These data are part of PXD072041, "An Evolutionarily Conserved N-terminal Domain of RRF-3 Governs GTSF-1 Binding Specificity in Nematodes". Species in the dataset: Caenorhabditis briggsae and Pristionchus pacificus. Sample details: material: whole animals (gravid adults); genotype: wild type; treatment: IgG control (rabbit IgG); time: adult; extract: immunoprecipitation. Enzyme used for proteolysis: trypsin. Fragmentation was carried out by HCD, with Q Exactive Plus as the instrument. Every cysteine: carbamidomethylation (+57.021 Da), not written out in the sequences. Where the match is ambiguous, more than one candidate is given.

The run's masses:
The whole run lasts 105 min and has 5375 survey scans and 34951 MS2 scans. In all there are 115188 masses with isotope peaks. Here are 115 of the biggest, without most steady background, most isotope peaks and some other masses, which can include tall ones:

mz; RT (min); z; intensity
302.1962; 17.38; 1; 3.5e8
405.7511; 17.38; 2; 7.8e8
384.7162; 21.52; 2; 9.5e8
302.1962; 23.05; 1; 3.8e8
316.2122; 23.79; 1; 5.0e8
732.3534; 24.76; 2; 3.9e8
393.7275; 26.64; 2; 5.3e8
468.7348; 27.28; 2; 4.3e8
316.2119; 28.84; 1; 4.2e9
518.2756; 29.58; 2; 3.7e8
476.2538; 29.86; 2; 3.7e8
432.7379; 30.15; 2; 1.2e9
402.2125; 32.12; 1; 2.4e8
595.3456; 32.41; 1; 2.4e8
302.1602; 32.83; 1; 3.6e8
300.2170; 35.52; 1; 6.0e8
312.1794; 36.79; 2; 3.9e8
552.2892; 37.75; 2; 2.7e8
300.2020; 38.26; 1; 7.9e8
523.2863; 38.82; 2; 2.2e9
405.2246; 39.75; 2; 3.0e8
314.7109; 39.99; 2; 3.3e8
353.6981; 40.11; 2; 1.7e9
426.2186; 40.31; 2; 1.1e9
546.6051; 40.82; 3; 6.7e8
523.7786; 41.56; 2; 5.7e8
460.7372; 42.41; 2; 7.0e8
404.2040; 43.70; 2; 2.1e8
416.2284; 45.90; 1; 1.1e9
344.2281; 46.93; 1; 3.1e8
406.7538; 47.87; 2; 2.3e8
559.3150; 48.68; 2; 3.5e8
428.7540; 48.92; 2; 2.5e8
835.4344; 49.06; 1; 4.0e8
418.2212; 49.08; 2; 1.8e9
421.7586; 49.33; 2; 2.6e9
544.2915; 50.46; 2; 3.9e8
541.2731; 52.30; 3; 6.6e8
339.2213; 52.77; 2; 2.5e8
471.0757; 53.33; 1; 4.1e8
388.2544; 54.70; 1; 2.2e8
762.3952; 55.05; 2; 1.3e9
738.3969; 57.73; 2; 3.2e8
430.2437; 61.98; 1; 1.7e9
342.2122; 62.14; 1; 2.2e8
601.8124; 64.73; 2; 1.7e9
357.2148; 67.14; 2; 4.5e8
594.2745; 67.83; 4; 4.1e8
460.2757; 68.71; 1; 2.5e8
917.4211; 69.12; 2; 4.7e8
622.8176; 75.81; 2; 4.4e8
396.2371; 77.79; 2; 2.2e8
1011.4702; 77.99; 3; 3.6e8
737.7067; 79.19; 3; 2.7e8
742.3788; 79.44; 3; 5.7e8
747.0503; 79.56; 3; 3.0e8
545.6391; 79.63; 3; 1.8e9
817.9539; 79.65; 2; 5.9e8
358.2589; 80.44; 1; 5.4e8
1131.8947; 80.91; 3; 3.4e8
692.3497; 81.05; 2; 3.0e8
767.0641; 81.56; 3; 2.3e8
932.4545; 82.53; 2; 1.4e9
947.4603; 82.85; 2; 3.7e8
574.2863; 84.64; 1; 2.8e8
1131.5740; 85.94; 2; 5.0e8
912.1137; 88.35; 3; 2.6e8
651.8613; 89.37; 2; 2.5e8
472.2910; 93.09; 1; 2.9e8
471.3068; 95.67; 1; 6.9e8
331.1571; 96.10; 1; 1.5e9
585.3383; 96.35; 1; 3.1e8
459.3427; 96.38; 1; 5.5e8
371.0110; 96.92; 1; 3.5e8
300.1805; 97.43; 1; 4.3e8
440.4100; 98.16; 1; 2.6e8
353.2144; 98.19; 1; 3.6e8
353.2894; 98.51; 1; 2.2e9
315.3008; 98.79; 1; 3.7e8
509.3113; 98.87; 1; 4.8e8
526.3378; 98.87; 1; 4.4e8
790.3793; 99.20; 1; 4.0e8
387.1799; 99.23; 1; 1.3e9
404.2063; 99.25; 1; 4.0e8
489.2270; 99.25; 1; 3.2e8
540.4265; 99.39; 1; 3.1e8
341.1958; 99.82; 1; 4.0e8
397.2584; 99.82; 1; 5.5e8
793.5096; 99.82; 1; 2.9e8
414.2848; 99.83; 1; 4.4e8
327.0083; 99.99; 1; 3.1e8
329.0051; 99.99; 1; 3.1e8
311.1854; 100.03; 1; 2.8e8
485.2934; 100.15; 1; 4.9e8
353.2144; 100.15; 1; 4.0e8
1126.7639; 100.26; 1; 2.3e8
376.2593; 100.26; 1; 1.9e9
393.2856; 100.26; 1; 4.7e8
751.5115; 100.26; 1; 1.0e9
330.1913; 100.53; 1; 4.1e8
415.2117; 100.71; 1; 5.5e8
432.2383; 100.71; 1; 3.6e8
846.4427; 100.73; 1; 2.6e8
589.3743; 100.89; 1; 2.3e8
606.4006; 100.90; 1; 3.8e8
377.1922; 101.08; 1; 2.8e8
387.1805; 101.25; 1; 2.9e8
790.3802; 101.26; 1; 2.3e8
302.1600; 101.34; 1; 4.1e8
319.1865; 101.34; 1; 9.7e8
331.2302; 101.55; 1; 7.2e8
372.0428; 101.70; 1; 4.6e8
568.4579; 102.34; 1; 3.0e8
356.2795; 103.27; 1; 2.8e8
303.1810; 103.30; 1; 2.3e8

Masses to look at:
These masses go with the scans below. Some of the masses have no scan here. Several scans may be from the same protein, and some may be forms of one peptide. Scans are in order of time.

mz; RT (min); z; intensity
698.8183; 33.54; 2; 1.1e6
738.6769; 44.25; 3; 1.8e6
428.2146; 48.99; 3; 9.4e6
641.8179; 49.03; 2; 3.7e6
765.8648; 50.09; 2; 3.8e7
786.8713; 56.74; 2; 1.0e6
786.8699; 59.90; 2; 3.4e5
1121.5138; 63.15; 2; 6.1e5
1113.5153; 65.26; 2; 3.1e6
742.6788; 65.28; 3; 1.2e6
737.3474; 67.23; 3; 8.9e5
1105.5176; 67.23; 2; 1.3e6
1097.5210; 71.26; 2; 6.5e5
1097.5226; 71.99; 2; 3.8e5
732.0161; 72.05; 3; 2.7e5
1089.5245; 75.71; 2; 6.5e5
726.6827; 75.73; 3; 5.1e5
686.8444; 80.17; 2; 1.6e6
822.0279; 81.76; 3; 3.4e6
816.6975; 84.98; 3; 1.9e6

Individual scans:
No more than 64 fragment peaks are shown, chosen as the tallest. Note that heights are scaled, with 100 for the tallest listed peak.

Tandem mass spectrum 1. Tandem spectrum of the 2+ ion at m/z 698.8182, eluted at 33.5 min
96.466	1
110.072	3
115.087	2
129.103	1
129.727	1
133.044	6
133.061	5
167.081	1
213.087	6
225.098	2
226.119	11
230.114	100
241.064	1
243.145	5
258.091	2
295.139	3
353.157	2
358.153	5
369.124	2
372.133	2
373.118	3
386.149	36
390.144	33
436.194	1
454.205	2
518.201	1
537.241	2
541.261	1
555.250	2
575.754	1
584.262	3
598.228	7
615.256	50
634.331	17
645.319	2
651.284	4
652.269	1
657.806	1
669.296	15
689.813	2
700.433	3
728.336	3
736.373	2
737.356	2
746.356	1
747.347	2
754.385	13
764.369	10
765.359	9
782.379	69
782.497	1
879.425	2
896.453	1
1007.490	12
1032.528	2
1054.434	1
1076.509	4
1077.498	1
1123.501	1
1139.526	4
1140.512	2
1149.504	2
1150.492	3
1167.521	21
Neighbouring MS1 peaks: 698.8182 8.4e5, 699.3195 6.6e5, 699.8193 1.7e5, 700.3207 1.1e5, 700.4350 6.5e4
Assignments: imm(H) at 110.072 | imm(C(cam)) at 133.044 | y_1 at 133.061 | y_2-NH3 at 213.087 | b_2 at 225.098 | int. PQ at 226.119 | y_2 at 230.114 | int. CP at 258.091 | b_3 at 353.157 | y_3-H2O at 372.133 | y_3-NH3 at 373.118 | int. PQC at 386.149 | y_3 at 390.144 | b_4-H2O at 436.194 | b_4 at 454.205 | y_4 at 518.201 | b_5-H2O at 537.241 | b_5 at 555.250 | b_10-NH3++ at 575.754 | b_10++ at 584.262 | y_5-NH3 at 598.228 | y_5 at 615.256 | b_6-H2O at 651.284 | b_6-NH3 at 652.269 | b_6 at 669.296 | parent-H2O++ at 689.813 | y_6 at 728.336 | a_7 at 754.385 | b_7-H2O at 764.369 | b_7-NH3 at 765.359 | b_7 at 782.379 | b_8 at 879.425 | b_9 at 1007.490 | a_10 at 1139.526 | b_10-H2O at 1149.504 | b_10-NH3 at 1150.492 | b_10 at 1167.521
Proposed sequence: HSQTTNIPQCPN
P(correct): 99%
From: Emb-9 (WBGene00092082, A0A2A6BQ56, Pristionchus pacificus)

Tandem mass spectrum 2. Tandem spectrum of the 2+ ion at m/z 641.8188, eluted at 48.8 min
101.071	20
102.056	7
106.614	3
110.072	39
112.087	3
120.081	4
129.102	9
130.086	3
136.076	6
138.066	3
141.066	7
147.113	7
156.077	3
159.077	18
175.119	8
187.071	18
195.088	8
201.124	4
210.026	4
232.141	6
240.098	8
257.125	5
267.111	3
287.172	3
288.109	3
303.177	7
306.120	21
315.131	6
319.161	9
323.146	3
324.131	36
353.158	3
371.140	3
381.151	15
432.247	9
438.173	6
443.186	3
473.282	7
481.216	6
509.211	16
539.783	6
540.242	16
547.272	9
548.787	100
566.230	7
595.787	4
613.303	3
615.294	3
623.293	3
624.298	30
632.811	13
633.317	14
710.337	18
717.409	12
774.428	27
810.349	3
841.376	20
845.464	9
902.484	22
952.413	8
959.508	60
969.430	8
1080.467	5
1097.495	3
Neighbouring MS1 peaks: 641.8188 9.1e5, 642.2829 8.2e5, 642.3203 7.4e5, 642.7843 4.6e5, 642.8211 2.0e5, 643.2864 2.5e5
Assignments: imm(E) at 102.056 | imm(H) at 110.072 | imm(R-NH3) at 112.087 | imm(F) at 120.081 | a_2 at 159.077 | y_1 at 175.119 | b_2 at 187.071 | int. HG at 195.088 | y_2 at 232.141 | int. EH at 267.111 | y_3 at 303.177 | b_3-H2O at 306.120 | int. HGGA at 323.146 | b_3 at 324.131 | a_4 at 353.158 | b_4 at 381.151 | b_5 at 438.173 | y_5 at 473.282 | a_6 at 481.216 | b_6 at 509.211 | y_12++ at 548.787 | b_7 at 566.230 | y_13++ at 613.303 | parent-H2O++ at 632.811 | parent-H2O++ 13C at 633.317 | y_7 at 717.409 | y_8 at 774.428 | b_9 at 810.349 | y_9 at 845.464 | y_10 at 902.484 | y_11 at 959.508
Proposed sequence: GEHGGAGPFGLAGR
P(correct): 99%
From: Emb-9 (WBGene00092082, A0A2A6BQ56, Pristionchus pacificus)
Another precursor seems to contribute: GEQQMYDLGDK (2+), giving y_1 at 147.113 | b_3 at 315.131 | y_3 at 319.161 | y_4 at 432.247 | b_4 at 443.186 | y_5 at 547.272 | y_6 at 710.337 | y_7 at 841.376 | y_8 at 969.430 | y_9 at 1097.495

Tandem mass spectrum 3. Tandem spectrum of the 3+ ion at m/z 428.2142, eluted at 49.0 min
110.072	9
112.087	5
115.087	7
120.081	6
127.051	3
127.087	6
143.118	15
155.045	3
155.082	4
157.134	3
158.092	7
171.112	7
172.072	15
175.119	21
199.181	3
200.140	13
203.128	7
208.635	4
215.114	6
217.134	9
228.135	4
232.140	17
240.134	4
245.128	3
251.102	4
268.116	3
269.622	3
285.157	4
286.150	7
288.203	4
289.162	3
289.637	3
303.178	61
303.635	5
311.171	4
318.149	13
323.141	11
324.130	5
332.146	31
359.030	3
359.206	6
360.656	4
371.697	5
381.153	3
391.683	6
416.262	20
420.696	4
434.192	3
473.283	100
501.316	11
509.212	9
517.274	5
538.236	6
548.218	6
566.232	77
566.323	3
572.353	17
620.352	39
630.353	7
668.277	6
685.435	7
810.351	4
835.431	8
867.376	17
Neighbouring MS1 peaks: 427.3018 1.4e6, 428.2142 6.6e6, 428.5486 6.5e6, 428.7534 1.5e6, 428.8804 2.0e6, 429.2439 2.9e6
The same neutral mass as scan 2, at another charge and at about the same time. The peaks in common include scan 2's b_4, b_6, b_7, b_9, y_1, y_2, y_3 and y_5.
Assignments: imm(H) at 110.072 | imm(R-NH3) at 112.087 | imm(F) at 120.081 | int. GP-CO at 127.087 | int. GL-CO at 143.118 | int. GP at 155.082 | y_1-NH3 at 158.092 | int. GL at 171.112 | y_1 at 175.119 | y_4++ at 208.635 | y_2-NH3 at 215.114 | int. PF-CO at 217.134 | y_2 at 232.140 | int. PF at 245.128 | y_3-NH3 at 286.150 | y_3 at 303.178 | b_8-H2O++ at 323.141 | b_3 at 324.130 | b_8++ at 332.146 | y_7++ at 359.206 | b_4 at 381.153 | y_4 at 416.262 | b_10++ at 434.192 | y_5 at 473.283 | b_6 at 509.212 | a_7 at 538.236 | b_7-H2O at 548.218 | b_7 at 566.232 | y_6 at 620.352 | b_9 at 810.351 | b_10 at 867.376
Proposed sequence: GEHGGAGPFGLAGR
P(correct): 99%
From: Emb-9 (WBGene00092082, A0A2A6BQ56, Pristionchus pacificus)

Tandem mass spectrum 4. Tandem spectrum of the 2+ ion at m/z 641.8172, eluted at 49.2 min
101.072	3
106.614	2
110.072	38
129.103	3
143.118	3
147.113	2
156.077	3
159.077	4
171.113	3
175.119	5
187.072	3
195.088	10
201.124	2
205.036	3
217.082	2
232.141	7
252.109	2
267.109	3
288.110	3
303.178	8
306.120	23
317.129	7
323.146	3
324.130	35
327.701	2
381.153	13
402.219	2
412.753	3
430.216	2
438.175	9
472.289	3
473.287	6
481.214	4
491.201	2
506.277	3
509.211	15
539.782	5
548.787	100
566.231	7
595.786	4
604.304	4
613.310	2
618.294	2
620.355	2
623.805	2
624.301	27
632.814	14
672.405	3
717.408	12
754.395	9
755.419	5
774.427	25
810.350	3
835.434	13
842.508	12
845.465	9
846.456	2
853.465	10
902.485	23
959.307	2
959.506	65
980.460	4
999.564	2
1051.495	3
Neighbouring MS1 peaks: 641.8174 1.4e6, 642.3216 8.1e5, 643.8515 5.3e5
Same neutral mass as scan 3, in a different charge state and at about the same time. Recurring here: scan 3's b_6, b_7, b_9, y_1, y_2, y_3, y_5 and y_6.
Assignments: imm(H) at 110.072 | int. GL-CO at 143.118 | a_2 at 159.077 | int. GL at 171.113 | y_1 at 175.119 | b_2 at 187.072 | int. HG at 195.088 | y_2 at 232.141 | int. HGG at 252.109 | int. EH at 267.109 | y_3 at 303.178 | b_3-H2O at 306.120 | int. HGGA at 323.146 | b_3 at 324.130 | b_4 at 381.153 | b_5 at 438.175 | y_5 at 473.287 | a_6 at 481.214 | b_6-H2O at 491.201 | b_6 at 509.211 | y_12++ at 548.787 | b_7 at 566.231 | y_13-H2O++ at 604.304 | y_13++ at 613.310 | y_6 at 620.355 | parent-H2O++ at 632.814 | y_7 at 717.408 | y_8 at 774.427 | b_9 at 810.350 | y_9 at 845.465 | y_10 at 902.485 | y_11 at 959.506 | b_11 at 980.460 | b_12 at 1051.495
Proposed sequence: GEHGGAGPFGLAGR
P(correct): 99%
From: Emb-9 (WBGene00092082, A0A2A6BQ56, Pristionchus pacificus)

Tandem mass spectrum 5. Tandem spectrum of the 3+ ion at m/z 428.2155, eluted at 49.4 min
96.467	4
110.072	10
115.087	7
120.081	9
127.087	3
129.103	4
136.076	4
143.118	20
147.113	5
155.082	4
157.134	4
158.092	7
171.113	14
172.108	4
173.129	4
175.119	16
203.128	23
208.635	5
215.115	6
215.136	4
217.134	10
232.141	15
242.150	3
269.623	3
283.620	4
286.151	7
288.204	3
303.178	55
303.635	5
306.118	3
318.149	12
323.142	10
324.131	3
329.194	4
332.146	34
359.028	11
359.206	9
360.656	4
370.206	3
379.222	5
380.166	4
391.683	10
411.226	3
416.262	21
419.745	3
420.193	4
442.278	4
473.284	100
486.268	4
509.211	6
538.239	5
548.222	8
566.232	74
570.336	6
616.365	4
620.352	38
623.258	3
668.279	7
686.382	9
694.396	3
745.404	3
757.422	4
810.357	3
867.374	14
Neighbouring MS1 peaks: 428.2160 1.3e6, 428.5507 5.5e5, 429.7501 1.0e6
Same neutral mass as scan 2, at another charge. The peaks in common include that scan's b_3, b_6, b_7, b_9, y_1, y_2, y_3 and y_5.
Assignments: imm(H) at 110.072 | imm(F) at 120.081 | int. GP-CO at 127.087 | int. GL-CO at 143.118 | int. GP at 155.082 | y_1-NH3 at 158.092 | int. GL at 171.113 | y_1 at 175.119 | y_4++ at 208.635 | y_2-NH3 at 215.115 | y_2 at 232.141 | int. GLA at 242.150 | b_7++ at 283.620 | y_3-NH3 at 286.151 | y_3 at 303.178 | b_3-H2O at 306.118 | b_8-H2O++ at 323.142 | b_3 at 324.131 | b_8++ at 332.146 | y_7++ at 359.206 | y_4 at 416.262 | y_5 at 473.284 | int. PFGLA at 486.268 | b_6 at 509.211 | a_7 at 538.239 | b_7-H2O at 548.222 | b_7 at 566.232 | y_6 at 620.352 | b_9 at 810.357 | b_10 at 867.374
Proposed sequence: GEHGGAGPFGLAGR
P(correct): 99%
From: Emb-9 (WBGene00092082, A0A2A6BQ56, Pristionchus pacificus)

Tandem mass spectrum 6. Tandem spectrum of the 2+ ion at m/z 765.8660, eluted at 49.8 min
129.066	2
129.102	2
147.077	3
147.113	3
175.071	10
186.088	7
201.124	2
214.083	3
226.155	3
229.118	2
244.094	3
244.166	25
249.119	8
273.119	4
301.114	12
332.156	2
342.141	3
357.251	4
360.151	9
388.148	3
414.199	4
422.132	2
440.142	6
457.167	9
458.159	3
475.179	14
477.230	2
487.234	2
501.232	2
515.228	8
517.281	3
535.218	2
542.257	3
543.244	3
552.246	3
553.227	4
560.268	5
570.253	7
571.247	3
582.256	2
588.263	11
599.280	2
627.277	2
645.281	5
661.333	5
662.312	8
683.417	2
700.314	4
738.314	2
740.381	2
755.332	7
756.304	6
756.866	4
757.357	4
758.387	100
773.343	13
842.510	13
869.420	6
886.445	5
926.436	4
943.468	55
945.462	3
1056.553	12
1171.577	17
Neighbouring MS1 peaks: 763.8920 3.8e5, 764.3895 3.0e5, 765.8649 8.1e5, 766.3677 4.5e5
Assignments: y_1-H2O at 129.102 | a_2 at 147.077 | y_1 at 147.113 | b_2 at 175.071 | int. GQ at 186.088 | int. DL-CO at 201.124 | b_3-H2O at 214.083 | y_2-H2O at 226.155 | int. DL at 229.118 | int. QD at 244.094 | y_2 at 244.166 | int. SGQ at 273.119 | int. GQD at 301.114 | a_4 at 332.156 | b_4-H2O at 342.141 | y_3 at 357.251 | b_4 at 360.151 | int. SGQD at 388.148 | int. GQDL at 414.199 | b_5-H2O at 457.167 | b_5 at 475.179 | int. PGSCL at 515.228 | y_4 at 517.281 | a_6 at 560.268 | b_6-H2O at 570.253 | b_6 at 588.263 | b_7-H2O at 627.277 | b_7 at 645.281 | y_6 at 661.333 | y_7-H2O at 740.381 | b_8-H2O at 755.332 | parent-H2O++ at 756.866 | parent-NH3++ at 757.357 | y_7 at 758.387 | b_8 at 773.343 | y_8-NH3 at 869.420 | y_8 at 886.445 | y_9-NH3 at 926.436 | y_9 at 943.468 | y_10 at 1056.553 | y_11 at 1171.577
Proposed sequence: SSGQDLGQPGSCLPK
P(correct): 99%
From: Emb-9 (WBGene00092082, A0A2A6BQ56, Pristionchus pacificus)

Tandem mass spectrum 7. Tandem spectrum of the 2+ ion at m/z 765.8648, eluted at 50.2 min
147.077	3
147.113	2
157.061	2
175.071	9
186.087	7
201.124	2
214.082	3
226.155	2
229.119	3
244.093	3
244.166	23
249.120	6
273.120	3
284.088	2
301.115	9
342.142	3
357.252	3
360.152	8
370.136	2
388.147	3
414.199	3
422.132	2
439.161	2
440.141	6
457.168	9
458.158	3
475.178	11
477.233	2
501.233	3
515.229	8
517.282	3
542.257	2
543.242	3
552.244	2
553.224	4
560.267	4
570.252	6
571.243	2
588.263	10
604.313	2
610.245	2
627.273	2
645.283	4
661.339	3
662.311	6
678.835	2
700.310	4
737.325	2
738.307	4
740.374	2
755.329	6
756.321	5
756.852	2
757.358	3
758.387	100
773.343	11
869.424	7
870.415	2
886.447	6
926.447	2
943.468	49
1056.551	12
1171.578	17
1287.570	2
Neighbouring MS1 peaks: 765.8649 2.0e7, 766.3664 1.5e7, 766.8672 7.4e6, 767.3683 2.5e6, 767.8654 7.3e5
The same precursor as scan 6 and at about the same time. Recurring here: that scan's y_3, y_4, y_6, y_7, y_8, y_9, y_10 and y_11.
Assignments: a_2 at 147.077 | y_1 at 147.113 | b_2-H2O at 157.061 | b_2 at 175.071 | int. GQ at 186.087 | int. DL-CO at 201.124 | b_3-H2O at 214.082 | y_2-H2O at 226.155 | int. DL at 229.119 | int. QD at 244.093 | y_2 at 244.166 | int. SGQ at 273.120 | int. GQD at 301.115 | b_4-H2O at 342.142 | y_3 at 357.252 | b_4 at 360.152 | int. SGQD at 388.147 | int. GQDL at 414.199 | b_5-H2O at 457.168 | b_5 at 475.178 | int. PGSCL at 515.229 | y_4 at 517.282 | a_6 at 560.267 | b_6-H2O at 570.252 | b_6 at 588.263 | y_5 at 604.313 | b_7-H2O at 627.273 | b_7 at 645.283 | y_6 at 661.339 | y_13++ at 678.835 | y_7-H2O at 740.374 | b_8-H2O at 755.329 | b_8-NH3 at 756.321 | parent-H2O++ at 756.852 | parent-NH3++ at 757.358 | y_7 at 758.387 | b_8 at 773.343 | y_8-NH3 at 869.424 | y_8 at 886.447 | y_9-NH3 at 926.447 | y_9 at 943.468 | y_10 at 1056.551 | y_11 at 1171.578 | b_13 at 1287.570
Proposed sequence: SSGQDLGQPGSCLPK
P(correct): 99%
From: Emb-9 (WBGene00092082, A0A2A6BQ56, Pristionchus pacificus)

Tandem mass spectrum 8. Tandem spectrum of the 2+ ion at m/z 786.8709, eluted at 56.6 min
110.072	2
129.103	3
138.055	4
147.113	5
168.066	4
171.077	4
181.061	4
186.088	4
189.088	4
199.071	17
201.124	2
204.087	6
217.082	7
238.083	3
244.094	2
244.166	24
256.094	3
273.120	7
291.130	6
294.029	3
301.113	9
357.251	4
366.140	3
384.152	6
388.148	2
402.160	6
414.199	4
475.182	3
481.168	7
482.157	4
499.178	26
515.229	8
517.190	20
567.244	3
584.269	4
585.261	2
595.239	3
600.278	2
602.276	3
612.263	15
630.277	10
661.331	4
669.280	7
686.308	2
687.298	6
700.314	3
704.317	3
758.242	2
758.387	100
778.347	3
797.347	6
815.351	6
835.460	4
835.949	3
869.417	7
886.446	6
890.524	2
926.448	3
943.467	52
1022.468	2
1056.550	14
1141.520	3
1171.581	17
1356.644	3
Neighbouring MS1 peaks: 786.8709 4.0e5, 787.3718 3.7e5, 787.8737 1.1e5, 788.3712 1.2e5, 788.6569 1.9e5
Relative to scan 6, this peptide measures about 42.01 Da heavier. Recurring here: scan 6's y_2, y_3, y_6, y_7, y_8, y_9, y_10 and y_11. Moved by the same mass: scan 6's b_2 to 217.082, b_4 to 402.160, b_5 to 517.190, b_6 to 630.277, b_7 to 687.298.
Assignments: y_1-H2O at 129.103 | y_1 at 147.113 | int. GQ at 186.088 | a_2 at 189.088 | b_2-H2O at 199.071 | b_2 at 217.082 | int. QD at 244.094 | y_2 at 244.166 | b_3-H2O at 256.094 | int. SGQ at 273.120 | int. GQD at 301.113 | y_3 at 357.251 | b_4-H2O at 384.152 | int. SGQD at 388.148 | b_4 at 402.160 | int. GQDL at 414.199 | b_5-H2O at 499.178 | int. PGSCL at 515.229 | b_5 at 517.190 | a_6 at 602.276 | b_6-H2O at 612.263 | b_6 at 630.277 | y_6 at 661.331 | b_7-H2O at 669.280 | b_7 at 687.298 | y_7 at 758.387 | parent-NH3++ at 778.347 | b_8-H2O at 797.347 | b_8 at 815.351 | y_8-NH3 at 869.417 | y_8 at 886.446 | y_9-NH3 at 926.448 | y_9 at 943.467 | y_10 at 1056.550 | y_11 at 1171.581 | y_13 at 1356.644
Proposed sequence: (ac)-SSGQDLGQPGSCLPK
P(correct): 75%
Other possibilities: something unlisted (confidence 25%)
From: Emb-9 (WBGene00092082, A0A2A6BQ56, Pristionchus pacificus), if the peptide is right

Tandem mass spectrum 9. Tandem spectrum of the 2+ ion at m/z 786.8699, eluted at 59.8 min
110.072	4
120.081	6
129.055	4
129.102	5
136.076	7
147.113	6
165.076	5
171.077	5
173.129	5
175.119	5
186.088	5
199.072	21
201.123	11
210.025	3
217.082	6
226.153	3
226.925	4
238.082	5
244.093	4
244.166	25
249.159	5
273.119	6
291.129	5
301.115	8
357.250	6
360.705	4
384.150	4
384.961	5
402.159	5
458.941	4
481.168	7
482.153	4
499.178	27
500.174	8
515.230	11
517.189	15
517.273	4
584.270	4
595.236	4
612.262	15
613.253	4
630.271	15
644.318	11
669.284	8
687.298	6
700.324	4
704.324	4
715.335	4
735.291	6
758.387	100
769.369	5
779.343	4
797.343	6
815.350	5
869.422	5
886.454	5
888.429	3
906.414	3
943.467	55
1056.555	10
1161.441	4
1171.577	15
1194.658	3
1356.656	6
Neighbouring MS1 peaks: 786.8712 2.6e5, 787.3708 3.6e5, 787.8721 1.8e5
Compared with scan 6, the neutral mass is about 42.01 Da heavier. Shared peaks include scan 6's y_2, y_3, y_4, y_7, y_8, y_9, y_10 and y_11. Shifted by that mass: scan 6's b_2 to 217.082, b_4 to 402.159, b_5 to 517.189, b_6 to 630.271, b_7 to 687.298.
Assignments: y_1-H2O at 129.102 | y_1 at 147.113 | int. GQ at 186.088 | b_2-H2O at 199.072 | b_2 at 217.082 | y_2-H2O at 226.153 | int. QD at 244.093 | y_2 at 244.166 | int. SGQ at 273.119 | int. GQD at 301.115 | y_3 at 357.250 | b_4-H2O at 384.150 | b_4 at 402.159 | b_5-H2O at 499.178 | int. PGSCL at 515.230 | b_5 at 517.189 | y_4 at 517.273 | b_6-H2O at 612.262 | b_6-NH3 at 613.253 | b_6 at 630.271 | y_6-NH3 at 644.318 | b_7-H2O at 669.284 | b_7 at 687.298 | y_7 at 758.387 | b_8-H2O at 797.343 | b_8 at 815.350 | y_8-NH3 at 869.422 | y_8 at 886.454 | y_9 at 943.467 | y_10 at 1056.555 | y_11 at 1171.577 | y_13 at 1356.656
Proposed sequence: (ac)-SSGQDLGQPGSCLPK
P(correct): 75%
Other possibilities: something unlisted (confidence 25%)
From: Emb-9 (WBGene00092082, A0A2A6BQ56, Pristionchus pacificus), if the peptide is right

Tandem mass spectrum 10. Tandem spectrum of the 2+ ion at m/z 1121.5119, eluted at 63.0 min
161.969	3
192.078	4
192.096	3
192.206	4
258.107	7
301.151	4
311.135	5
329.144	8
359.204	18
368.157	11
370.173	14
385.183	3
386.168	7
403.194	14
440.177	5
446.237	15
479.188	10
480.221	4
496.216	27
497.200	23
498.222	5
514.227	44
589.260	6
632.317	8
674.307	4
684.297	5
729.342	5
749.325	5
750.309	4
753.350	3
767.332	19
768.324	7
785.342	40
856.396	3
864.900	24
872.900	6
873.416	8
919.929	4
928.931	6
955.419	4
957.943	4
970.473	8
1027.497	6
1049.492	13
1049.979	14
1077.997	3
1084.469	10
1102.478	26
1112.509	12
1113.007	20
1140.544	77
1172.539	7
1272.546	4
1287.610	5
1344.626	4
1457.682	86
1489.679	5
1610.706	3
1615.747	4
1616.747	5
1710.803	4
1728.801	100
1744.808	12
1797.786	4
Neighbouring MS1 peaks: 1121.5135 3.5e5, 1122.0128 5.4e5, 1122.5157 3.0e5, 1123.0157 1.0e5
Assignments: b_3 at 258.107 | a_4 at 301.151 | b_4-H2O at 311.135 | b_4 at 329.144 | y_3 at 359.204 | b_5-H2O at 368.157 | int. P(ox)AGQ at 370.173 | b_5 at 386.168 | y_4 at 446.237 | b_6-H2O at 496.216 | b_6-NH3 at 497.200 | b_6 at 514.227 | int. P(ox)GTP(ox)GF at 589.260 | y_5 at 632.317 | b_8 at 684.297 | y_14++ at 729.342 | b_9-H2O at 767.332 | b_9-NH3 at 768.324 | b_9 at 785.342 | y_8-NH3 at 856.396 | y_17++ at 864.900 | y_8 at 873.416 | y_18-H2O++ at 919.929 | y_18++ at 928.931 | b_11 at 955.419 | y_9 at 970.473 | y_10 at 1027.497 | y_21++ at 1049.492 | y_22++ at 1077.997 | b_12-H2O at 1084.469 | b_12 at 1102.478 | parent-H2O++ at 1112.509 | parent-NH3++ at 1113.007 | y_11 at 1140.544 | b_14 at 1272.546 | y_12 at 1287.610 | y_13 at 1344.626 | y_14 at 1457.682 | b_18 at 1610.706 | y_16 at 1615.747 | y_16 13C at 1616.747 | y_17-H2O at 1710.803 | y_17 at 1728.801
Proposed sequence: SGP(ox)AGQP(ox)GTP(ox)GFP(ox)GPP(ox)GAWSPSR
P(correct): 75%
Other possibilities: something unlisted (confidence 25%)
From: Emb-9 (WBGene00092082, A0A2A6BQ56, Pristionchus pacificus), if the peptide is right

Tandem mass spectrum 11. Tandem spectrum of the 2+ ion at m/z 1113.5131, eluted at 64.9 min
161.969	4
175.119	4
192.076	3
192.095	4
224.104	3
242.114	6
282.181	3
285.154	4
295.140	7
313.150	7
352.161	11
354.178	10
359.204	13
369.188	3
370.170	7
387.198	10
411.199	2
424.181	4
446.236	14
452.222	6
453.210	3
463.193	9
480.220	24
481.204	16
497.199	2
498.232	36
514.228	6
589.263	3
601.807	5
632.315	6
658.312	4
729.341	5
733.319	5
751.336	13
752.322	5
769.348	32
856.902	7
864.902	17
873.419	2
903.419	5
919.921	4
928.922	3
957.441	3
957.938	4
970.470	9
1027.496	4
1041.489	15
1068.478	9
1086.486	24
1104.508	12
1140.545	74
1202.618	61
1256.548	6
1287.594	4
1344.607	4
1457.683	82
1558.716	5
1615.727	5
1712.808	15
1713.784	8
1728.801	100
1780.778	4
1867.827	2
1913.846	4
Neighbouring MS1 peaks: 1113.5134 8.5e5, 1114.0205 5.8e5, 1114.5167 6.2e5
Assignments: y_1 at 175.119 | b_3-H2O at 224.104 | b_3 at 242.114 | a_4 at 285.154 | b_4-H2O at 295.140 | b_4 at 313.150 | b_5-H2O at 352.161 | int. PAGQ at 354.178 | y_3 at 359.204 | b_5 at 370.170 | y_4 at 446.236 | b_6-H2O at 480.220 | b_6-NH3 at 481.204 | b_6 at 498.232 | int. P(ox)GTP(ox)GF at 589.263 | y_5 at 632.315 | y_14++ at 729.341 | b_9-H2O at 751.336 | b_9-NH3 at 752.322 | b_9 at 769.348 | y_17++ at 864.902 | y_8 at 873.419 | y_18-H2O++ at 919.921 | y_18++ at 928.922 | y_19++ at 957.441 | y_19++ 13C at 957.938 | y_9 at 970.470 | y_10 at 1027.496 | y_21++ at 1041.489 | b_12-H2O at 1068.478 | b_12 at 1086.486 | parent-H2O++ at 1104.508 | y_11 at 1140.545 | b_14 at 1256.548 | y_12 at 1287.594 | y_14 at 1457.683 | y_15 at 1558.716 | y_16 at 1615.727 | y_17 at 1728.801 | b_19 at 1780.778 | b_20 at 1867.827 | y_19 at 1913.846
Proposed sequence: SGPAGQP(ox)GTP(ox)GFP(ox)GPP(ox)GAWSPSR
P(correct): 75%
Other possibilities: something unlisted (confidence 25%)
From: Emb-9 (WBGene00092082, A0A2A6BQ56, Pristionchus pacificus), if the peptide is right

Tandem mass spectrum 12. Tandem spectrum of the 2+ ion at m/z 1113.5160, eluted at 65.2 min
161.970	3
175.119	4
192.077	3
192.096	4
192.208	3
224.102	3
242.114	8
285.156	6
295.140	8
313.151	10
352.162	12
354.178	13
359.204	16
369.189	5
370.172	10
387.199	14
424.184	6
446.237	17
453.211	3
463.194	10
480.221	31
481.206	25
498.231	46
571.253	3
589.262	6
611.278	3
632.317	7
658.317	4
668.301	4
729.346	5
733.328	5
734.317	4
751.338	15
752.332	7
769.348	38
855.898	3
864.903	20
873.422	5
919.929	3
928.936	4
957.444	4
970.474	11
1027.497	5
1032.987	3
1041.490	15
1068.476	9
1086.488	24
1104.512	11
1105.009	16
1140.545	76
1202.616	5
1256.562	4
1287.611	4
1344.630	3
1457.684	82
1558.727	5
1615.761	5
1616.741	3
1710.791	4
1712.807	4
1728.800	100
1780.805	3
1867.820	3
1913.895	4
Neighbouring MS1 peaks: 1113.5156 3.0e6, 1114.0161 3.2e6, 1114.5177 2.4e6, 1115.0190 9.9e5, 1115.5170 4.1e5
Assignments: y_1 at 175.119 | b_3-H2O at 224.102 | b_3 at 242.114 | a_4 at 285.156 | b_4-H2O at 295.140 | b_4 at 313.151 | b_5-H2O at 352.162 | int. PAGQ at 354.178 | y_3 at 359.204 | b_5 at 370.172 | y_4 at 446.237 | b_6-H2O at 480.221 | b_6-NH3 at 481.206 | b_6 at 498.231 | int. P(ox)GTP(ox)GF at 589.262 | b_7 at 611.278 | y_5 at 632.317 | b_8 at 668.301 | y_14++ at 729.346 | b_9-H2O at 751.338 | b_9 at 769.348 | y_17-H2O++ at 855.898 | y_17++ at 864.903 | y_8 at 873.422 | y_18-H2O++ at 919.929 | y_18++ at 928.936 | y_19++ at 957.444 | y_9 at 970.474 | y_10 at 1027.497 | y_21++ at 1041.490 | b_12-H2O at 1068.476 | b_12 at 1086.488 | parent-H2O++ at 1104.512 | parent-NH3++ at 1105.009 | y_11 at 1140.545 | b_14 at 1256.562 | y_12 at 1287.611 | y_13 at 1344.630 | y_14 at 1457.684 | y_15 at 1558.727 | y_16 at 1615.761 | y_17-H2O at 1710.791 | y_17 at 1728.800 | b_19 at 1780.805 | b_20 at 1867.820 | y_19 at 1913.895
Proposed sequence: SGPAGQP(ox)GTP(ox)GFP(ox)GPP(ox)GAWSPSR
P(correct): 75%
Other possibilities: something unlisted (confidence 25%)
From: Emb-9 (WBGene00092082, A0A2A6BQ56, Pristionchus pacificus), if the peptide is right

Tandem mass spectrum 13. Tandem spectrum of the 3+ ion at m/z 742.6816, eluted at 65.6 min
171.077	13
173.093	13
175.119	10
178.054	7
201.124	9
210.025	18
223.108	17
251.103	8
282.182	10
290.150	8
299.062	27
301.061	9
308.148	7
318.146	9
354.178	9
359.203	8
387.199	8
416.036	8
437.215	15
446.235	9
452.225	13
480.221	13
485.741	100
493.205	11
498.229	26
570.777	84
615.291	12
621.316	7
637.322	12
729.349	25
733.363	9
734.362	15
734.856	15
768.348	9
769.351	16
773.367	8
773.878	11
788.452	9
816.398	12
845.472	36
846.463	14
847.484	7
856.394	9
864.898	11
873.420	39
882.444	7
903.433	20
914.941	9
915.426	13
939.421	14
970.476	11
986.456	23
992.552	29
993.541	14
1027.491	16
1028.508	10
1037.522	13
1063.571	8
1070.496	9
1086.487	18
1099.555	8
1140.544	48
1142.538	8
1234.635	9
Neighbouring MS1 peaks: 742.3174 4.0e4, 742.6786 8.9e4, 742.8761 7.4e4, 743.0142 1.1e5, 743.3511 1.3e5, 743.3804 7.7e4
Assignments: int. P(ox)G at 171.077 | y_1 at 175.119 | y_5-NH3++ at 308.148 | int. P(ox)GF at 318.146 | int. PAGQ at 354.178 | y_3 at 359.203 | y_8++ at 437.215 | y_4 at 446.235 | b_6-H2O at 480.221 | y_9++ at 485.741 | b_6 at 498.229 | y_11++ at 570.777 | y_5-NH3 at 615.291 | y_14++ at 729.349 | b_9 at 769.351 | y_8-NH3 at 856.394 | y_17++ at 864.898 | y_8 at 873.420 | b_11 at 939.421 | y_9 at 970.476 | y_10 at 1027.491 | b_12 at 1086.487 | y_11 at 1140.544
Proposed sequence: SGPAGQP(ox)GTP(ox)GFP(ox)GPP(ox)GAWSPSR
P(correct): 40%
Other possibilities: something unlisted (confidence 60%)
From: Emb-9 (WBGene00092082, A0A2A6BQ56, Pristionchus pacificus), if the peptide is right

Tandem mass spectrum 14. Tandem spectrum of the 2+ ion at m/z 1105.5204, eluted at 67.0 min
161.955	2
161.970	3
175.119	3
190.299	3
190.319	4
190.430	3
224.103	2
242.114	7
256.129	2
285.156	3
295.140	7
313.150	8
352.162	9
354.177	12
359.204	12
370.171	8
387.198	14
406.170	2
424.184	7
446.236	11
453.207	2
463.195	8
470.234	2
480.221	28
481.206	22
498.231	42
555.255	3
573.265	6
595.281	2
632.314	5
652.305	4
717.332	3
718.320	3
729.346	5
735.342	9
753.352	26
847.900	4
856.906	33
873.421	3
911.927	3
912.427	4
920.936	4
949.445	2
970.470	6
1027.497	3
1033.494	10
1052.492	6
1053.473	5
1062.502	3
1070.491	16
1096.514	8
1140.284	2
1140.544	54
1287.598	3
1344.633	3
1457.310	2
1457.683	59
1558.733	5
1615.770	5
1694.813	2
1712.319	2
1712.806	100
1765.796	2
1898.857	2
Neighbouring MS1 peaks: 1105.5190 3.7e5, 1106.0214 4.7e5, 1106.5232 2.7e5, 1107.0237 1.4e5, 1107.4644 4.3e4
Assignments: y_1 at 175.119 | b_3-H2O at 224.103 | b_3 at 242.114 | int. PGT at 256.129 | a_4 at 285.156 | b_4-H2O at 295.140 | b_4 at 313.150 | b_5-H2O at 352.162 | int. PAGQ at 354.177 | y_3 at 359.204 | b_5 at 370.171 | y_4 at 446.236 | a_6 at 470.234 | b_6-H2O at 480.221 | b_6-NH3 at 481.206 | b_6 at 498.231 | int. PGTP(ox)GF at 573.265 | b_7 at 595.281 | y_5 at 632.314 | b_8 at 652.305 | y_14++ at 729.346 | b_9-H2O at 735.342 | b_9 at 753.352 | y_17-H2O++ at 847.900 | y_17++ at 856.906 | y_8 at 873.421 | y_18-H2O++ at 911.927 | y_18-NH3++ at 912.427 | y_18++ at 920.936 | y_19++ at 949.445 | y_9 at 970.470 | y_10 at 1027.497 | y_21++ at 1033.494 | b_12-NH3 at 1053.473 | b_12 at 1070.491 | parent-H2O++ at 1096.514 | y_11 at 1140.544 | y_13 at 1344.633 | y_14 at 1457.683 | y_15 at 1558.733 | y_17 at 1712.806
Proposed sequence: SGPAGQPGTP(ox)GFP(ox)GPP(ox)GAWSPSR
P(correct): 75%
Other possibilities: something unlisted (confidence 25%)
From: Emb-9 (WBGene00092082, A0A2A6BQ56, Pristionchus pacificus), if the peptide is right

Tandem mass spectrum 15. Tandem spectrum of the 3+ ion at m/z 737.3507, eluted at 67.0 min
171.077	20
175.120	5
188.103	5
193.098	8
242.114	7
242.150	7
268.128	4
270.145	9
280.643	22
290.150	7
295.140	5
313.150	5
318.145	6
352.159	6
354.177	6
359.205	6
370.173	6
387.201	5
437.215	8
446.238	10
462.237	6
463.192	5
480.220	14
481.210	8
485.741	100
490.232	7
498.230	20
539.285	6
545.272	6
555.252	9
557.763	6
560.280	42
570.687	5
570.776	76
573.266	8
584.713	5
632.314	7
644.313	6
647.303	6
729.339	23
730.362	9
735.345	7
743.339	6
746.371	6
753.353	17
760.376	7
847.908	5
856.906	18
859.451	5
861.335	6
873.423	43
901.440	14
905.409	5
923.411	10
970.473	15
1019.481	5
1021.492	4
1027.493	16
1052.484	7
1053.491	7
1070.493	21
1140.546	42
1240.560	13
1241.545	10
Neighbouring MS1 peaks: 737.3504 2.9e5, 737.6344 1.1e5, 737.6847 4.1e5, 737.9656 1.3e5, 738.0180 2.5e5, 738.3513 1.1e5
Assignments: int. P(ox)G at 171.077 | y_1 at 175.120 | b_3 at 242.114 | int. P(ox)GP at 268.128 | b_4-H2O at 295.140 | b_4 at 313.150 | int. P(ox)GF at 318.145 | b_5-H2O at 352.159 | int. PAGQ at 354.177 | y_3 at 359.205 | b_5 at 370.173 | y_8++ at 437.215 | y_4 at 446.238 | b_6-H2O at 480.220 | b_6-NH3 at 481.210 | y_9++ at 485.741 | b_6 at 498.230 | y_11++ at 570.776 | int. PGTP(ox)GF at 573.266 | y_5 at 632.314 | y_12++ at 644.313 | y_14++ at 729.339 | b_9-H2O at 735.345 | b_9 at 753.353 | y_7 at 760.376 | y_17-H2O++ at 847.908 | y_17++ at 856.906 | y_8 at 873.423 | b_11-H2O at 905.409 | y_9 at 970.473 | y_10 at 1027.493 | b_12-H2O at 1052.484 | y_22-NH3++ at 1053.491 | b_12 at 1070.493 | y_11 at 1140.546 | b_14 at 1240.560
Proposed sequence: SGPAGQPGTP(ox)GFP(ox)GPP(ox)GAWSPSR
P(correct): 75%
Other possibilities: something unlisted (confidence 25%)
From: Emb-9 (WBGene00092082, A0A2A6BQ56, Pristionchus pacificus), if the peptide is right

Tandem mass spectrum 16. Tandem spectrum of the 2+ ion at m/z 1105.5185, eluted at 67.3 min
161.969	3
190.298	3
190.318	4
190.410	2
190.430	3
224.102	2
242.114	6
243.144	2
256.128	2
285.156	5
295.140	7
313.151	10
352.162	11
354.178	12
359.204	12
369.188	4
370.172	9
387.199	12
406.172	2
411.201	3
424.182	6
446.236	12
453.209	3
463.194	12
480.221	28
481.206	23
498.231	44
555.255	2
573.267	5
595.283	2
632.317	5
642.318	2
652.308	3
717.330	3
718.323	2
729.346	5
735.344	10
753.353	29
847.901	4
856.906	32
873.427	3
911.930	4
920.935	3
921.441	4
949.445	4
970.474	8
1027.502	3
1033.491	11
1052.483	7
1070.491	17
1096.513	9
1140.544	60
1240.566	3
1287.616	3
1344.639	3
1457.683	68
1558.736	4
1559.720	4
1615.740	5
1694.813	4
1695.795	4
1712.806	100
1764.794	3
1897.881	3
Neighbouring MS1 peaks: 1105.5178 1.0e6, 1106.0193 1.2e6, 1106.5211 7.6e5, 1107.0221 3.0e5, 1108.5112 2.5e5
Assignments: b_3-H2O at 224.102 | b_3 at 242.114 | int. PGT at 256.128 | a_4 at 285.156 | b_4-H2O at 295.140 | b_4 at 313.151 | b_5-H2O at 352.162 | int. PAGQ at 354.178 | y_3 at 359.204 | b_5 at 370.172 | y_4 at 446.236 | b_6-H2O at 480.221 | b_6-NH3 at 481.206 | b_6 at 498.231 | int. PGTP(ox)GF at 573.267 | b_7 at 595.283 | y_5 at 632.317 | b_8 at 652.308 | y_14++ at 729.346 | b_9-H2O at 735.344 | b_9 at 753.353 | y_17-H2O++ at 847.901 | y_17++ at 856.906 | y_8 at 873.427 | y_18-H2O++ at 911.930 | y_18++ at 920.935 | y_18++ 13C at 921.441 | y_19++ at 949.445 | y_9 at 970.474 | y_10 at 1027.502 | y_21++ at 1033.491 | b_12-H2O at 1052.483 | b_12 at 1070.491 | parent-H2O++ at 1096.513 | y_11 at 1140.544 | b_14 at 1240.566 | y_12 at 1287.616 | y_13 at 1344.639 | y_14 at 1457.683 | y_15 at 1558.736 | y_16 at 1615.740 | y_17 at 1712.806 | b_19 at 1764.794 | y_19 at 1897.881
Proposed sequence: SGPAGQPGTP(ox)GFP(ox)GPP(ox)GAWSPSR
P(correct): 75%
Other possibilities: something unlisted (confidence 25%)
From: Emb-9 (WBGene00092082, A0A2A6BQ56, Pristionchus pacificus), if the peptide is right

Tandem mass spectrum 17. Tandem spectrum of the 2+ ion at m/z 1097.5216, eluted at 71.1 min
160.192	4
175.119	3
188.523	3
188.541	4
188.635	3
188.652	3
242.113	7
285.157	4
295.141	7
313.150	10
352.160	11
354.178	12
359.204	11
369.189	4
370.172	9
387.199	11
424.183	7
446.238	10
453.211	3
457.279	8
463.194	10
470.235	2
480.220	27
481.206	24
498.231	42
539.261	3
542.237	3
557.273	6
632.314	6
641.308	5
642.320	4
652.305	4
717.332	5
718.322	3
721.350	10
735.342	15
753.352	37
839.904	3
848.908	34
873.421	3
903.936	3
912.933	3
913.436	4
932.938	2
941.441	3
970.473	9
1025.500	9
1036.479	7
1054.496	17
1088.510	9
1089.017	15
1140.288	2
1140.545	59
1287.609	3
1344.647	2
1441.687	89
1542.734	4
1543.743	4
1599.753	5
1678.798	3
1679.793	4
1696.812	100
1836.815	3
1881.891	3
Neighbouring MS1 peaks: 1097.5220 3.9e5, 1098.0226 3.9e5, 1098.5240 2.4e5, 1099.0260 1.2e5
Assignments: y_1 at 175.119 | b_3 at 242.113 | a_4 at 285.157 | b_4-H2O at 295.141 | b_4 at 313.150 | b_5-H2O at 352.160 | int. PAGQ at 354.178 | y_3 at 359.204 | b_5 at 370.172 | y_4 at 446.238 | a_6 at 470.235 | b_6-H2O at 480.220 | b_6-NH3 at 481.206 | b_6 at 498.231 | int. PGTPGF at 557.273 | y_5 at 632.314 | b_8 at 652.305 | y_14++ at 721.350 | b_9-H2O at 735.342 | b_9 at 753.352 | y_17-H2O++ at 839.904 | y_17++ at 848.908 | y_8 at 873.421 | y_18-H2O++ at 903.936 | y_18++ at 912.933 | y_18++ 13C at 913.436 | y_19-NH3++ at 932.938 | y_19++ at 941.441 | y_9 at 970.473 | y_21++ at 1025.500 | b_12-H2O at 1036.479 | b_12 at 1054.496 | parent-H2O++ at 1088.510 | parent-H2O++ 13C at 1089.017 | y_11 at 1140.545 | y_12 at 1287.609 | y_14 at 1441.687 | y_15 at 1542.734 | y_15 13C at 1543.743 | y_16 at 1599.753 | y_17-H2O at 1678.798 | y_17-NH3 at 1679.793 | y_17 at 1696.812 | y_19 at 1881.891
Proposed sequence: SGPAGQPGTPGFP(ox)GPP(ox)GAWSPSR
P(correct): 75%
Other possibilities: something unlisted (confidence 25%)
From: Emb-9 (WBGene00092082, A0A2A6BQ56, Pristionchus pacificus), if the peptide is right

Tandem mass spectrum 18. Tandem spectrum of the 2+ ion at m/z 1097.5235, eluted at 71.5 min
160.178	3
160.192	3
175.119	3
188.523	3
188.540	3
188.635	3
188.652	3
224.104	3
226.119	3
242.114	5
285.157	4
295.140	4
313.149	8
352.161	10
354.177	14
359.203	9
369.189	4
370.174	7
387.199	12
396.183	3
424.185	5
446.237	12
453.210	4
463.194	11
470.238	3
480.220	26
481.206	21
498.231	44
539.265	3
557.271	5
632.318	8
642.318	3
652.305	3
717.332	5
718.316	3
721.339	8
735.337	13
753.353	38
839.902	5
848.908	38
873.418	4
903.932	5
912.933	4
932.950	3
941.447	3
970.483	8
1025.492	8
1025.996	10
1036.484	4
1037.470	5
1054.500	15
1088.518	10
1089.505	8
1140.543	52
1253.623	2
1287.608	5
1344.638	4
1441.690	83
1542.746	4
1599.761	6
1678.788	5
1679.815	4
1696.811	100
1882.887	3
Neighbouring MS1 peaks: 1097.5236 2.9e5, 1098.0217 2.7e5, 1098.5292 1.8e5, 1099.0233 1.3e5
Assignments: y_1 at 175.119 | b_3-H2O at 224.104 | int. QP at 226.119 | b_3 at 242.114 | a_4 at 285.157 | b_4-H2O at 295.140 | b_4 at 313.149 | b_5-H2O at 352.161 | int. PAGQ at 354.177 | y_3 at 359.203 | b_5 at 370.174 | y_4 at 446.237 | a_6 at 470.238 | b_6-H2O at 480.220 | b_6-NH3 at 481.206 | b_6 at 498.231 | int. PGTPGF at 557.271 | y_5 at 632.318 | b_8 at 652.305 | y_14++ at 721.339 | b_9-H2O at 735.337 | b_9 at 753.353 | y_17-H2O++ at 839.902 | y_17++ at 848.908 | y_8 at 873.418 | y_18-H2O++ at 903.932 | y_18++ at 912.933 | y_19++ at 941.447 | y_9 at 970.483 | y_21++ at 1025.492 | y_21++ 13C at 1025.996 | b_12-H2O at 1036.484 | b_12-NH3 at 1037.470 | b_12 at 1054.500 | parent-H2O++ at 1088.518 | y_11 at 1140.543 | y_12 at 1287.608 | y_13 at 1344.638 | y_14 at 1441.690 | y_15 at 1542.746 | y_16 at 1599.761 | y_17-H2O at 1678.788 | y_17 at 1696.811
Proposed sequence: SGPAGQPGTPGFP(ox)GPP(ox)GAWSPSR
P(correct): 70%
Other possibilities: something unlisted (confidence 30%)
From: Emb-9 (WBGene00092082, A0A2A6BQ56, Pristionchus pacificus), if the peptide is right

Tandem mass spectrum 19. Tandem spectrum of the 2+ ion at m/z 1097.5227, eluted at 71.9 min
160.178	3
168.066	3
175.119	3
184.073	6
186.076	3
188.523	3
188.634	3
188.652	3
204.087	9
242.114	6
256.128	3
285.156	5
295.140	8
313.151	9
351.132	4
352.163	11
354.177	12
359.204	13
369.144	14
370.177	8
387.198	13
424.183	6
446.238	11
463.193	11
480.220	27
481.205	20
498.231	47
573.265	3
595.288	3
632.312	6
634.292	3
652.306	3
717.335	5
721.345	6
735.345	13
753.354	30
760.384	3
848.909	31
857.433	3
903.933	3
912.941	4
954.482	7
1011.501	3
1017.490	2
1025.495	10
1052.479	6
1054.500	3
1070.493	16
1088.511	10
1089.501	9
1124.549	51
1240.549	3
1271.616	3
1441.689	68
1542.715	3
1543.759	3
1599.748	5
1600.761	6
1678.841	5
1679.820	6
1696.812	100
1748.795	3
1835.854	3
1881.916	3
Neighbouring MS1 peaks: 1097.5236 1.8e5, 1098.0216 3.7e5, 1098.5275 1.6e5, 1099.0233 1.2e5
Assignments: y_1 at 175.119 | b_3 at 242.114 | int. PGT at 256.128 | a_4 at 285.156 | b_4-H2O at 295.140 | b_4 at 313.151 | b_5-H2O at 352.163 | int. PAGQ at 354.177 | y_3 at 359.204 | b_5 at 370.177 | y_4 at 446.238 | b_6-H2O at 480.220 | b_6-NH3 at 481.205 | b_6 at 498.231 | int. PGTP(ox)GF at 573.265 | b_7 at 595.288 | y_5 at 632.312 | b_8-H2O at 634.292 | b_8 at 652.306 | y_14++ at 721.345 | b_9-H2O at 735.345 | b_9 at 753.354 | y_7 at 760.384 | y_17++ at 848.909 | y_8 at 857.433 | y_18-H2O++ at 903.933 | y_18++ at 912.941 | y_9 at 954.482 | y_10 at 1011.501 | y_21++ at 1025.495 | b_12-H2O at 1052.479 | b_12 at 1070.493 | parent-H2O++ at 1088.511 | y_11 at 1124.549 | b_14 at 1240.549 | y_12 at 1271.616 | y_14 at 1441.689 | y_16 at 1599.748 | y_16 13C at 1600.761 | y_17 at 1696.812 | b_19 at 1748.795 | b_20 at 1835.854 | y_19 at 1881.916
Proposed sequence: SGPAGQPGTP(ox)GFP(ox)GPPGAWSPSR
P(correct): 75%
Other possibilities: something unlisted (confidence 25%)
From: Emb-9 (WBGene00092082, A0A2A6BQ56, Pristionchus pacificus), if the peptide is right

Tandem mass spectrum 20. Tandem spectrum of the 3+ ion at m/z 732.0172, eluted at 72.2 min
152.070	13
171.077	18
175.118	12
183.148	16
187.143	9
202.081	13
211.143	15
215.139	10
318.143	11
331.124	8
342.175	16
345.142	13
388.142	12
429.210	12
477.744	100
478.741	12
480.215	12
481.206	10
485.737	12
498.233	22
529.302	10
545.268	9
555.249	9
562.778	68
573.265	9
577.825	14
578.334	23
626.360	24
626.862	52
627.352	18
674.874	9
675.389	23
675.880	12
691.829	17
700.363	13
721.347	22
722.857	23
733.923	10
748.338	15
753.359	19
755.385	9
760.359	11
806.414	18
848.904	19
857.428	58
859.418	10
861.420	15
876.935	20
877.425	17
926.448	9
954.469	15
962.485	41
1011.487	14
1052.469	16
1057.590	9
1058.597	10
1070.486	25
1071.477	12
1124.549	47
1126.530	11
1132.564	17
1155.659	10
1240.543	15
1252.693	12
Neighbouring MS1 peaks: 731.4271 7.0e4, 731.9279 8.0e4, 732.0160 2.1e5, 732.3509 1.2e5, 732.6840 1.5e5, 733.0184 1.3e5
Assignments: int. P(ox)G at 171.077 | y_1 at 175.118 | int. P(ox)GF at 318.143 | y_3-NH3 at 342.175 | y_8++ at 429.210 | y_9++ at 477.744 | b_6-H2O at 480.215 | b_6-NH3 at 481.206 | b_6 at 498.233 | y_11++ at 562.778 | int. PGTP(ox)GF at 573.265 | y_14++ at 721.347 | b_9 at 753.359 | y_7 at 760.359 | y_17++ at 848.904 | y_8 at 857.428 | y_9 at 954.469 | y_10 at 1011.487 | b_12-H2O at 1052.469 | b_12 at 1070.486 | y_11 at 1124.549 | b_14 at 1240.543
Proposed sequence: SGPAGQPGTP(ox)GFP(ox)GPPGAWSPSR
P(correct): 35%
Other possibilities: something unlisted (confidence 65%)
From: Emb-9 (WBGene00092082, A0A2A6BQ56, Pristionchus pacificus), if the peptide is right

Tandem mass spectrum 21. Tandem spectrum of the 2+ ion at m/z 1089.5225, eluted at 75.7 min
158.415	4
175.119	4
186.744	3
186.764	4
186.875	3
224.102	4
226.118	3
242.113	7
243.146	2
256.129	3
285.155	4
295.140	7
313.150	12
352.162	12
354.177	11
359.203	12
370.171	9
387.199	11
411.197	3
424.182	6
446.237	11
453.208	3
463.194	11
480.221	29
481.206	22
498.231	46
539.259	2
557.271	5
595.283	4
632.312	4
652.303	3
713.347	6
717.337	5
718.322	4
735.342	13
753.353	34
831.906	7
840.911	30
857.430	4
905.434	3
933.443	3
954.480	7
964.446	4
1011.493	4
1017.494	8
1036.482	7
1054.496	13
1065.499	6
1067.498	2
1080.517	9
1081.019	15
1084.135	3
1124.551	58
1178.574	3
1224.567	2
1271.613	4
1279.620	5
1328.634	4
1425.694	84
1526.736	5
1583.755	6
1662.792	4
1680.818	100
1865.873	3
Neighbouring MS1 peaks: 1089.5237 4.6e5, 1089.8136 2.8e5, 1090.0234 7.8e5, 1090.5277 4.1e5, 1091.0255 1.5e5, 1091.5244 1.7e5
Assignments: y_1 at 175.119 | b_3-H2O at 224.102 | int. QP at 226.118 | b_3 at 242.113 | int. PGT at 256.129 | a_4 at 285.155 | b_4-H2O at 295.140 | b_4 at 313.150 | b_5-H2O at 352.162 | int. PAGQ at 354.177 | y_3 at 359.203 | b_5 at 370.171 | y_4 at 446.237 | b_6-H2O at 480.221 | b_6-NH3 at 481.206 | b_6 at 498.231 | int. PGTPGF at 557.271 | b_7 at 595.283 | y_5 at 632.312 | b_8 at 652.303 | y_14++ at 713.347 | b_9-H2O at 735.342 | b_9 at 753.353 | y_17-H2O++ at 831.906 | y_17++ at 840.911 | y_8 at 857.430 | y_19++ at 933.443 | y_9 at 954.480 | y_10 at 1011.493 | y_21++ at 1017.494 | b_12-H2O at 1036.482 | b_12 at 1054.496 | parent-H2O++ at 1080.517 | parent-NH3++ at 1081.019 | y_11 at 1124.551 | b_14 at 1224.567 | y_12 at 1271.613 | y_13 at 1328.634 | y_14 at 1425.694 | y_15 at 1526.736 | y_16 at 1583.755 | y_17-H2O at 1662.792 | y_17 at 1680.818 | y_19 at 1865.873
Proposed sequence: SGPAGQPGTPGFP(ox)GPPGAWSPSR
P(correct): 90%
From: Emb-9 (WBGene00092082, A0A2A6BQ56, Pristionchus pacificus)

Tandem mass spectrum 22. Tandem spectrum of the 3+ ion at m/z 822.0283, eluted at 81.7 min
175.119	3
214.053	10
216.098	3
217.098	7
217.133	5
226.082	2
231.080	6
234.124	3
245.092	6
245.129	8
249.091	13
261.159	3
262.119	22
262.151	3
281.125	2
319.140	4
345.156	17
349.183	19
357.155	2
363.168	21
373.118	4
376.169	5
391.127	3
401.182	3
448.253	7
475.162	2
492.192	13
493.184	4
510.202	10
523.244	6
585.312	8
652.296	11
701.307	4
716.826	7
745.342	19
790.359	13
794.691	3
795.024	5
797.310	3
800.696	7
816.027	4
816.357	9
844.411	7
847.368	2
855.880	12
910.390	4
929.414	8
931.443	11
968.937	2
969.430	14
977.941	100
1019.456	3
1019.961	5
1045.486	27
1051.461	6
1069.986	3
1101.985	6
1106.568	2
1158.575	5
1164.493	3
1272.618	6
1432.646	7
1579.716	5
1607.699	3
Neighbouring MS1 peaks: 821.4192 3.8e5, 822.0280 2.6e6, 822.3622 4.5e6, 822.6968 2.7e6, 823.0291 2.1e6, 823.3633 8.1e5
Assignments: y_1 at 175.119 | int. NT at 216.098 | int. PF-CO at 217.133 | int. TM(ox)-H2O at 231.080 | a_2 at 234.124 | b_2-NH3 at 245.092 | int. PF at 245.129 | int. TM(ox) at 249.091 | b_2 at 262.119 | y_2 at 262.151 | b_3-H2O at 345.156 | y_3 at 349.183 | b_3 at 363.168 | int. PFM at 376.169 | y_4 at 448.253 | b_4-H2O at 492.192 | b_4 at 510.202 | y_9++ at 523.244 | y_5 at 585.312 | y_17+++ at 701.307 | y_12++ at 716.826 | y_6 at 745.342 | y_13++ at 790.359 | int. PFMFCN at 797.310 | parent-CH4SO+++ at 800.696 | parent-H2O+++ at 816.027 | parent-NH3+++ at 816.357 | y_7 at 844.411 | y_14-NH3++ at 847.368 | y_14++ at 855.880 | y_15++ at 929.414 | y_8 at 931.443 | y_16-H2O++ at 968.937 | y_16-NH3++ at 969.430 | y_16++ at 977.941 | y_17-CH4SO++ at 1019.456 | y_17-CH4SO++ 13C at 1019.961 | y_9 at 1045.486 | y_17++ at 1051.461 | y_10 at 1158.575 | y_11 at 1272.618 | y_12 at 1432.646 | y_13 at 1579.716
Proposed sequence: FNTM(ox)PFMFCNINSVCHVSSR
P(correct): 99%
From: Emb-9 (WBGene00092082, A0A2A6BQ56, Pristionchus pacificus)

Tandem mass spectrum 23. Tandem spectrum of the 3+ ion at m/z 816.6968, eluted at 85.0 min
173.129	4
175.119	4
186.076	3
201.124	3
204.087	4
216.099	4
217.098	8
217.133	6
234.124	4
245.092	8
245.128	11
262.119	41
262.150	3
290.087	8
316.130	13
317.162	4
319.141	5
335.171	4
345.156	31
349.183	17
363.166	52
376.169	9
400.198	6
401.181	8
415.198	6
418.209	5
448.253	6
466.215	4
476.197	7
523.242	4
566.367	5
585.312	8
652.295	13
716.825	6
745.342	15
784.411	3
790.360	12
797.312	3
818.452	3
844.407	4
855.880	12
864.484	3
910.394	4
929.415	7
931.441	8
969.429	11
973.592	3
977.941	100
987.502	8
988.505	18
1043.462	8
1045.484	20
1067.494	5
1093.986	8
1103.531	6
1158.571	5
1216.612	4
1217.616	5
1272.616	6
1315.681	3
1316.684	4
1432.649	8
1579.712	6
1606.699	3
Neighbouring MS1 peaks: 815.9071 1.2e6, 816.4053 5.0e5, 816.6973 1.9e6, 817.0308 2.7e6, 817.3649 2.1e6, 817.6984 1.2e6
Compared with scan 22, the neutral mass is about 15.99 Da lighter. Shared peaks include that scan's y_11, y_12, y_12++, y_13, y_13++, y_14++, y_15++ and y_16++. Shifted by that mass, divided by the ion's charge: that scan's y_17++ to 1043.462.
Assignments: y_1 at 175.119 | int. NT at 216.099 | int. PF-CO at 217.133 | a_2 at 234.124 | b_2-NH3 at 245.092 | int. PF at 245.128 | b_2 at 262.119 | y_2 at 262.150 | a_3 at 335.171 | b_3-H2O at 345.156 | y_3 at 349.183 | b_3 at 363.166 | int. MPF at 376.169 | y_4 at 448.253 | b_4-H2O at 476.197 | y_9++ at 523.242 | y_5 at 585.312 | y_12++ at 716.825 | y_6 at 745.342 | y_13++ at 790.360 | int. PFMFCN at 797.312 | y_7 at 844.407 | y_14++ at 855.880 | y_15++ at 929.415 | y_8 at 931.441 | y_16-NH3++ at 969.429 | y_16++ at 977.941 | y_17++ at 1043.462 | y_9 at 1045.484 | y_10 at 1158.571 | y_11 at 1272.616 | y_12 at 1432.649 | y_13 at 1579.712
Proposed sequence: FNTMPFMFCNINSVCHVSSR
P(correct): 99%
From: Emb-9 (WBGene00092082, A0A2A6BQ56, Pristionchus pacificus)

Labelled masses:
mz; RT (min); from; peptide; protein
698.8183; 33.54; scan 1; HSQTTNIPQCPN; Emb-9 (A0A2A6BQ56)
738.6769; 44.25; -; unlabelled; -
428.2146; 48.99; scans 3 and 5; GEHGGAGPFGLAGR; Emb-9 (A0A2A6BQ56)
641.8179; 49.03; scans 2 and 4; GEHGGAGPFGLAGR; Emb-9 (A0A2A6BQ56)
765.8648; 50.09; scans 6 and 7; SSGQDLGQPGSCLPK; Emb-9 (A0A2A6BQ56)
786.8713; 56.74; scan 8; (ac)-SSGQDLGQPGSCLPK (uncertain); Emb-9 (A0A2A6BQ56), if the peptide is right
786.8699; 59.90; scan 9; (ac)-SSGQDLGQPGSCLPK (uncertain); Emb-9 (A0A2A6BQ56), if the peptide is right
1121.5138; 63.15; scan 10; SGP(ox)AGQP(ox)GTP(ox)GFP(ox)GPP(ox)GAWSPSR (uncertain); Emb-9 (A0A2A6BQ56), if the peptide is right
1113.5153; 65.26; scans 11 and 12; SGPAGQP(ox)GTP(ox)GFP(ox)GPP(ox)GAWSPSR (uncertain); Emb-9 (A0A2A6BQ56), if the peptide is right
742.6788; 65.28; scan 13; SGPAGQP(ox)GTP(ox)GFP(ox)GPP(ox)GAWSPSR (only a guess); Emb-9 (A0A2A6BQ56), if the peptide is right
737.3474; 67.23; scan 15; SGPAGQPGTP(ox)GFP(ox)GPP(ox)GAWSPSR (uncertain); Emb-9 (A0A2A6BQ56), if the peptide is right
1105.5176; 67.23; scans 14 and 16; SGPAGQPGTP(ox)GFP(ox)GPP(ox)GAWSPSR (uncertain); Emb-9 (A0A2A6BQ56), if the peptide is right
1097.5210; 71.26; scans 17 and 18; SGPAGQPGTPGFP(ox)GPP(ox)GAWSPSR (uncertain); Emb-9 (A0A2A6BQ56), if the peptide is right
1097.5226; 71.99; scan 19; SGPAGQPGTP(ox)GFP(ox)GPPGAWSPSR (uncertain); Emb-9 (A0A2A6BQ56), if the peptide is right
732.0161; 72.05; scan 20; SGPAGQPGTP(ox)GFP(ox)GPPGAWSPSR (only a guess); Emb-9 (A0A2A6BQ56), if the peptide is right
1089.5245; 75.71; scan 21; SGPAGQPGTPGFP(ox)GPPGAWSPSR; Emb-9 (A0A2A6BQ56)
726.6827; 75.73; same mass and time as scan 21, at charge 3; SGPAGQPGTPGFP(ox)GPPGAWSPSR; Emb-9 (A0A2A6BQ56)
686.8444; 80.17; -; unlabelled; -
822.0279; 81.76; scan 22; FNTM(ox)PFMFCNINSVCHVSSR; Emb-9 (A0A2A6BQ56)
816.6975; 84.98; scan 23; FNTMPFMFCNINSVCHVSSR; Emb-9 (A0A2A6BQ56)

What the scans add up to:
- Scans 1, 2, 3, 4, 5, 6, 7, 21, 22 and 23: 5 peptides of Emb-9 (WBGene00092082, A0A2A6BQ56, Pristionchus pacificus). These scans cover residues 1503-1539, 1546-1557 and 1577-1611 of its 1765 residues. Scans 8, 9, 10, 11, 12, 13, 14, 15, 16, 17, 18, 19 and 20 may belong here too.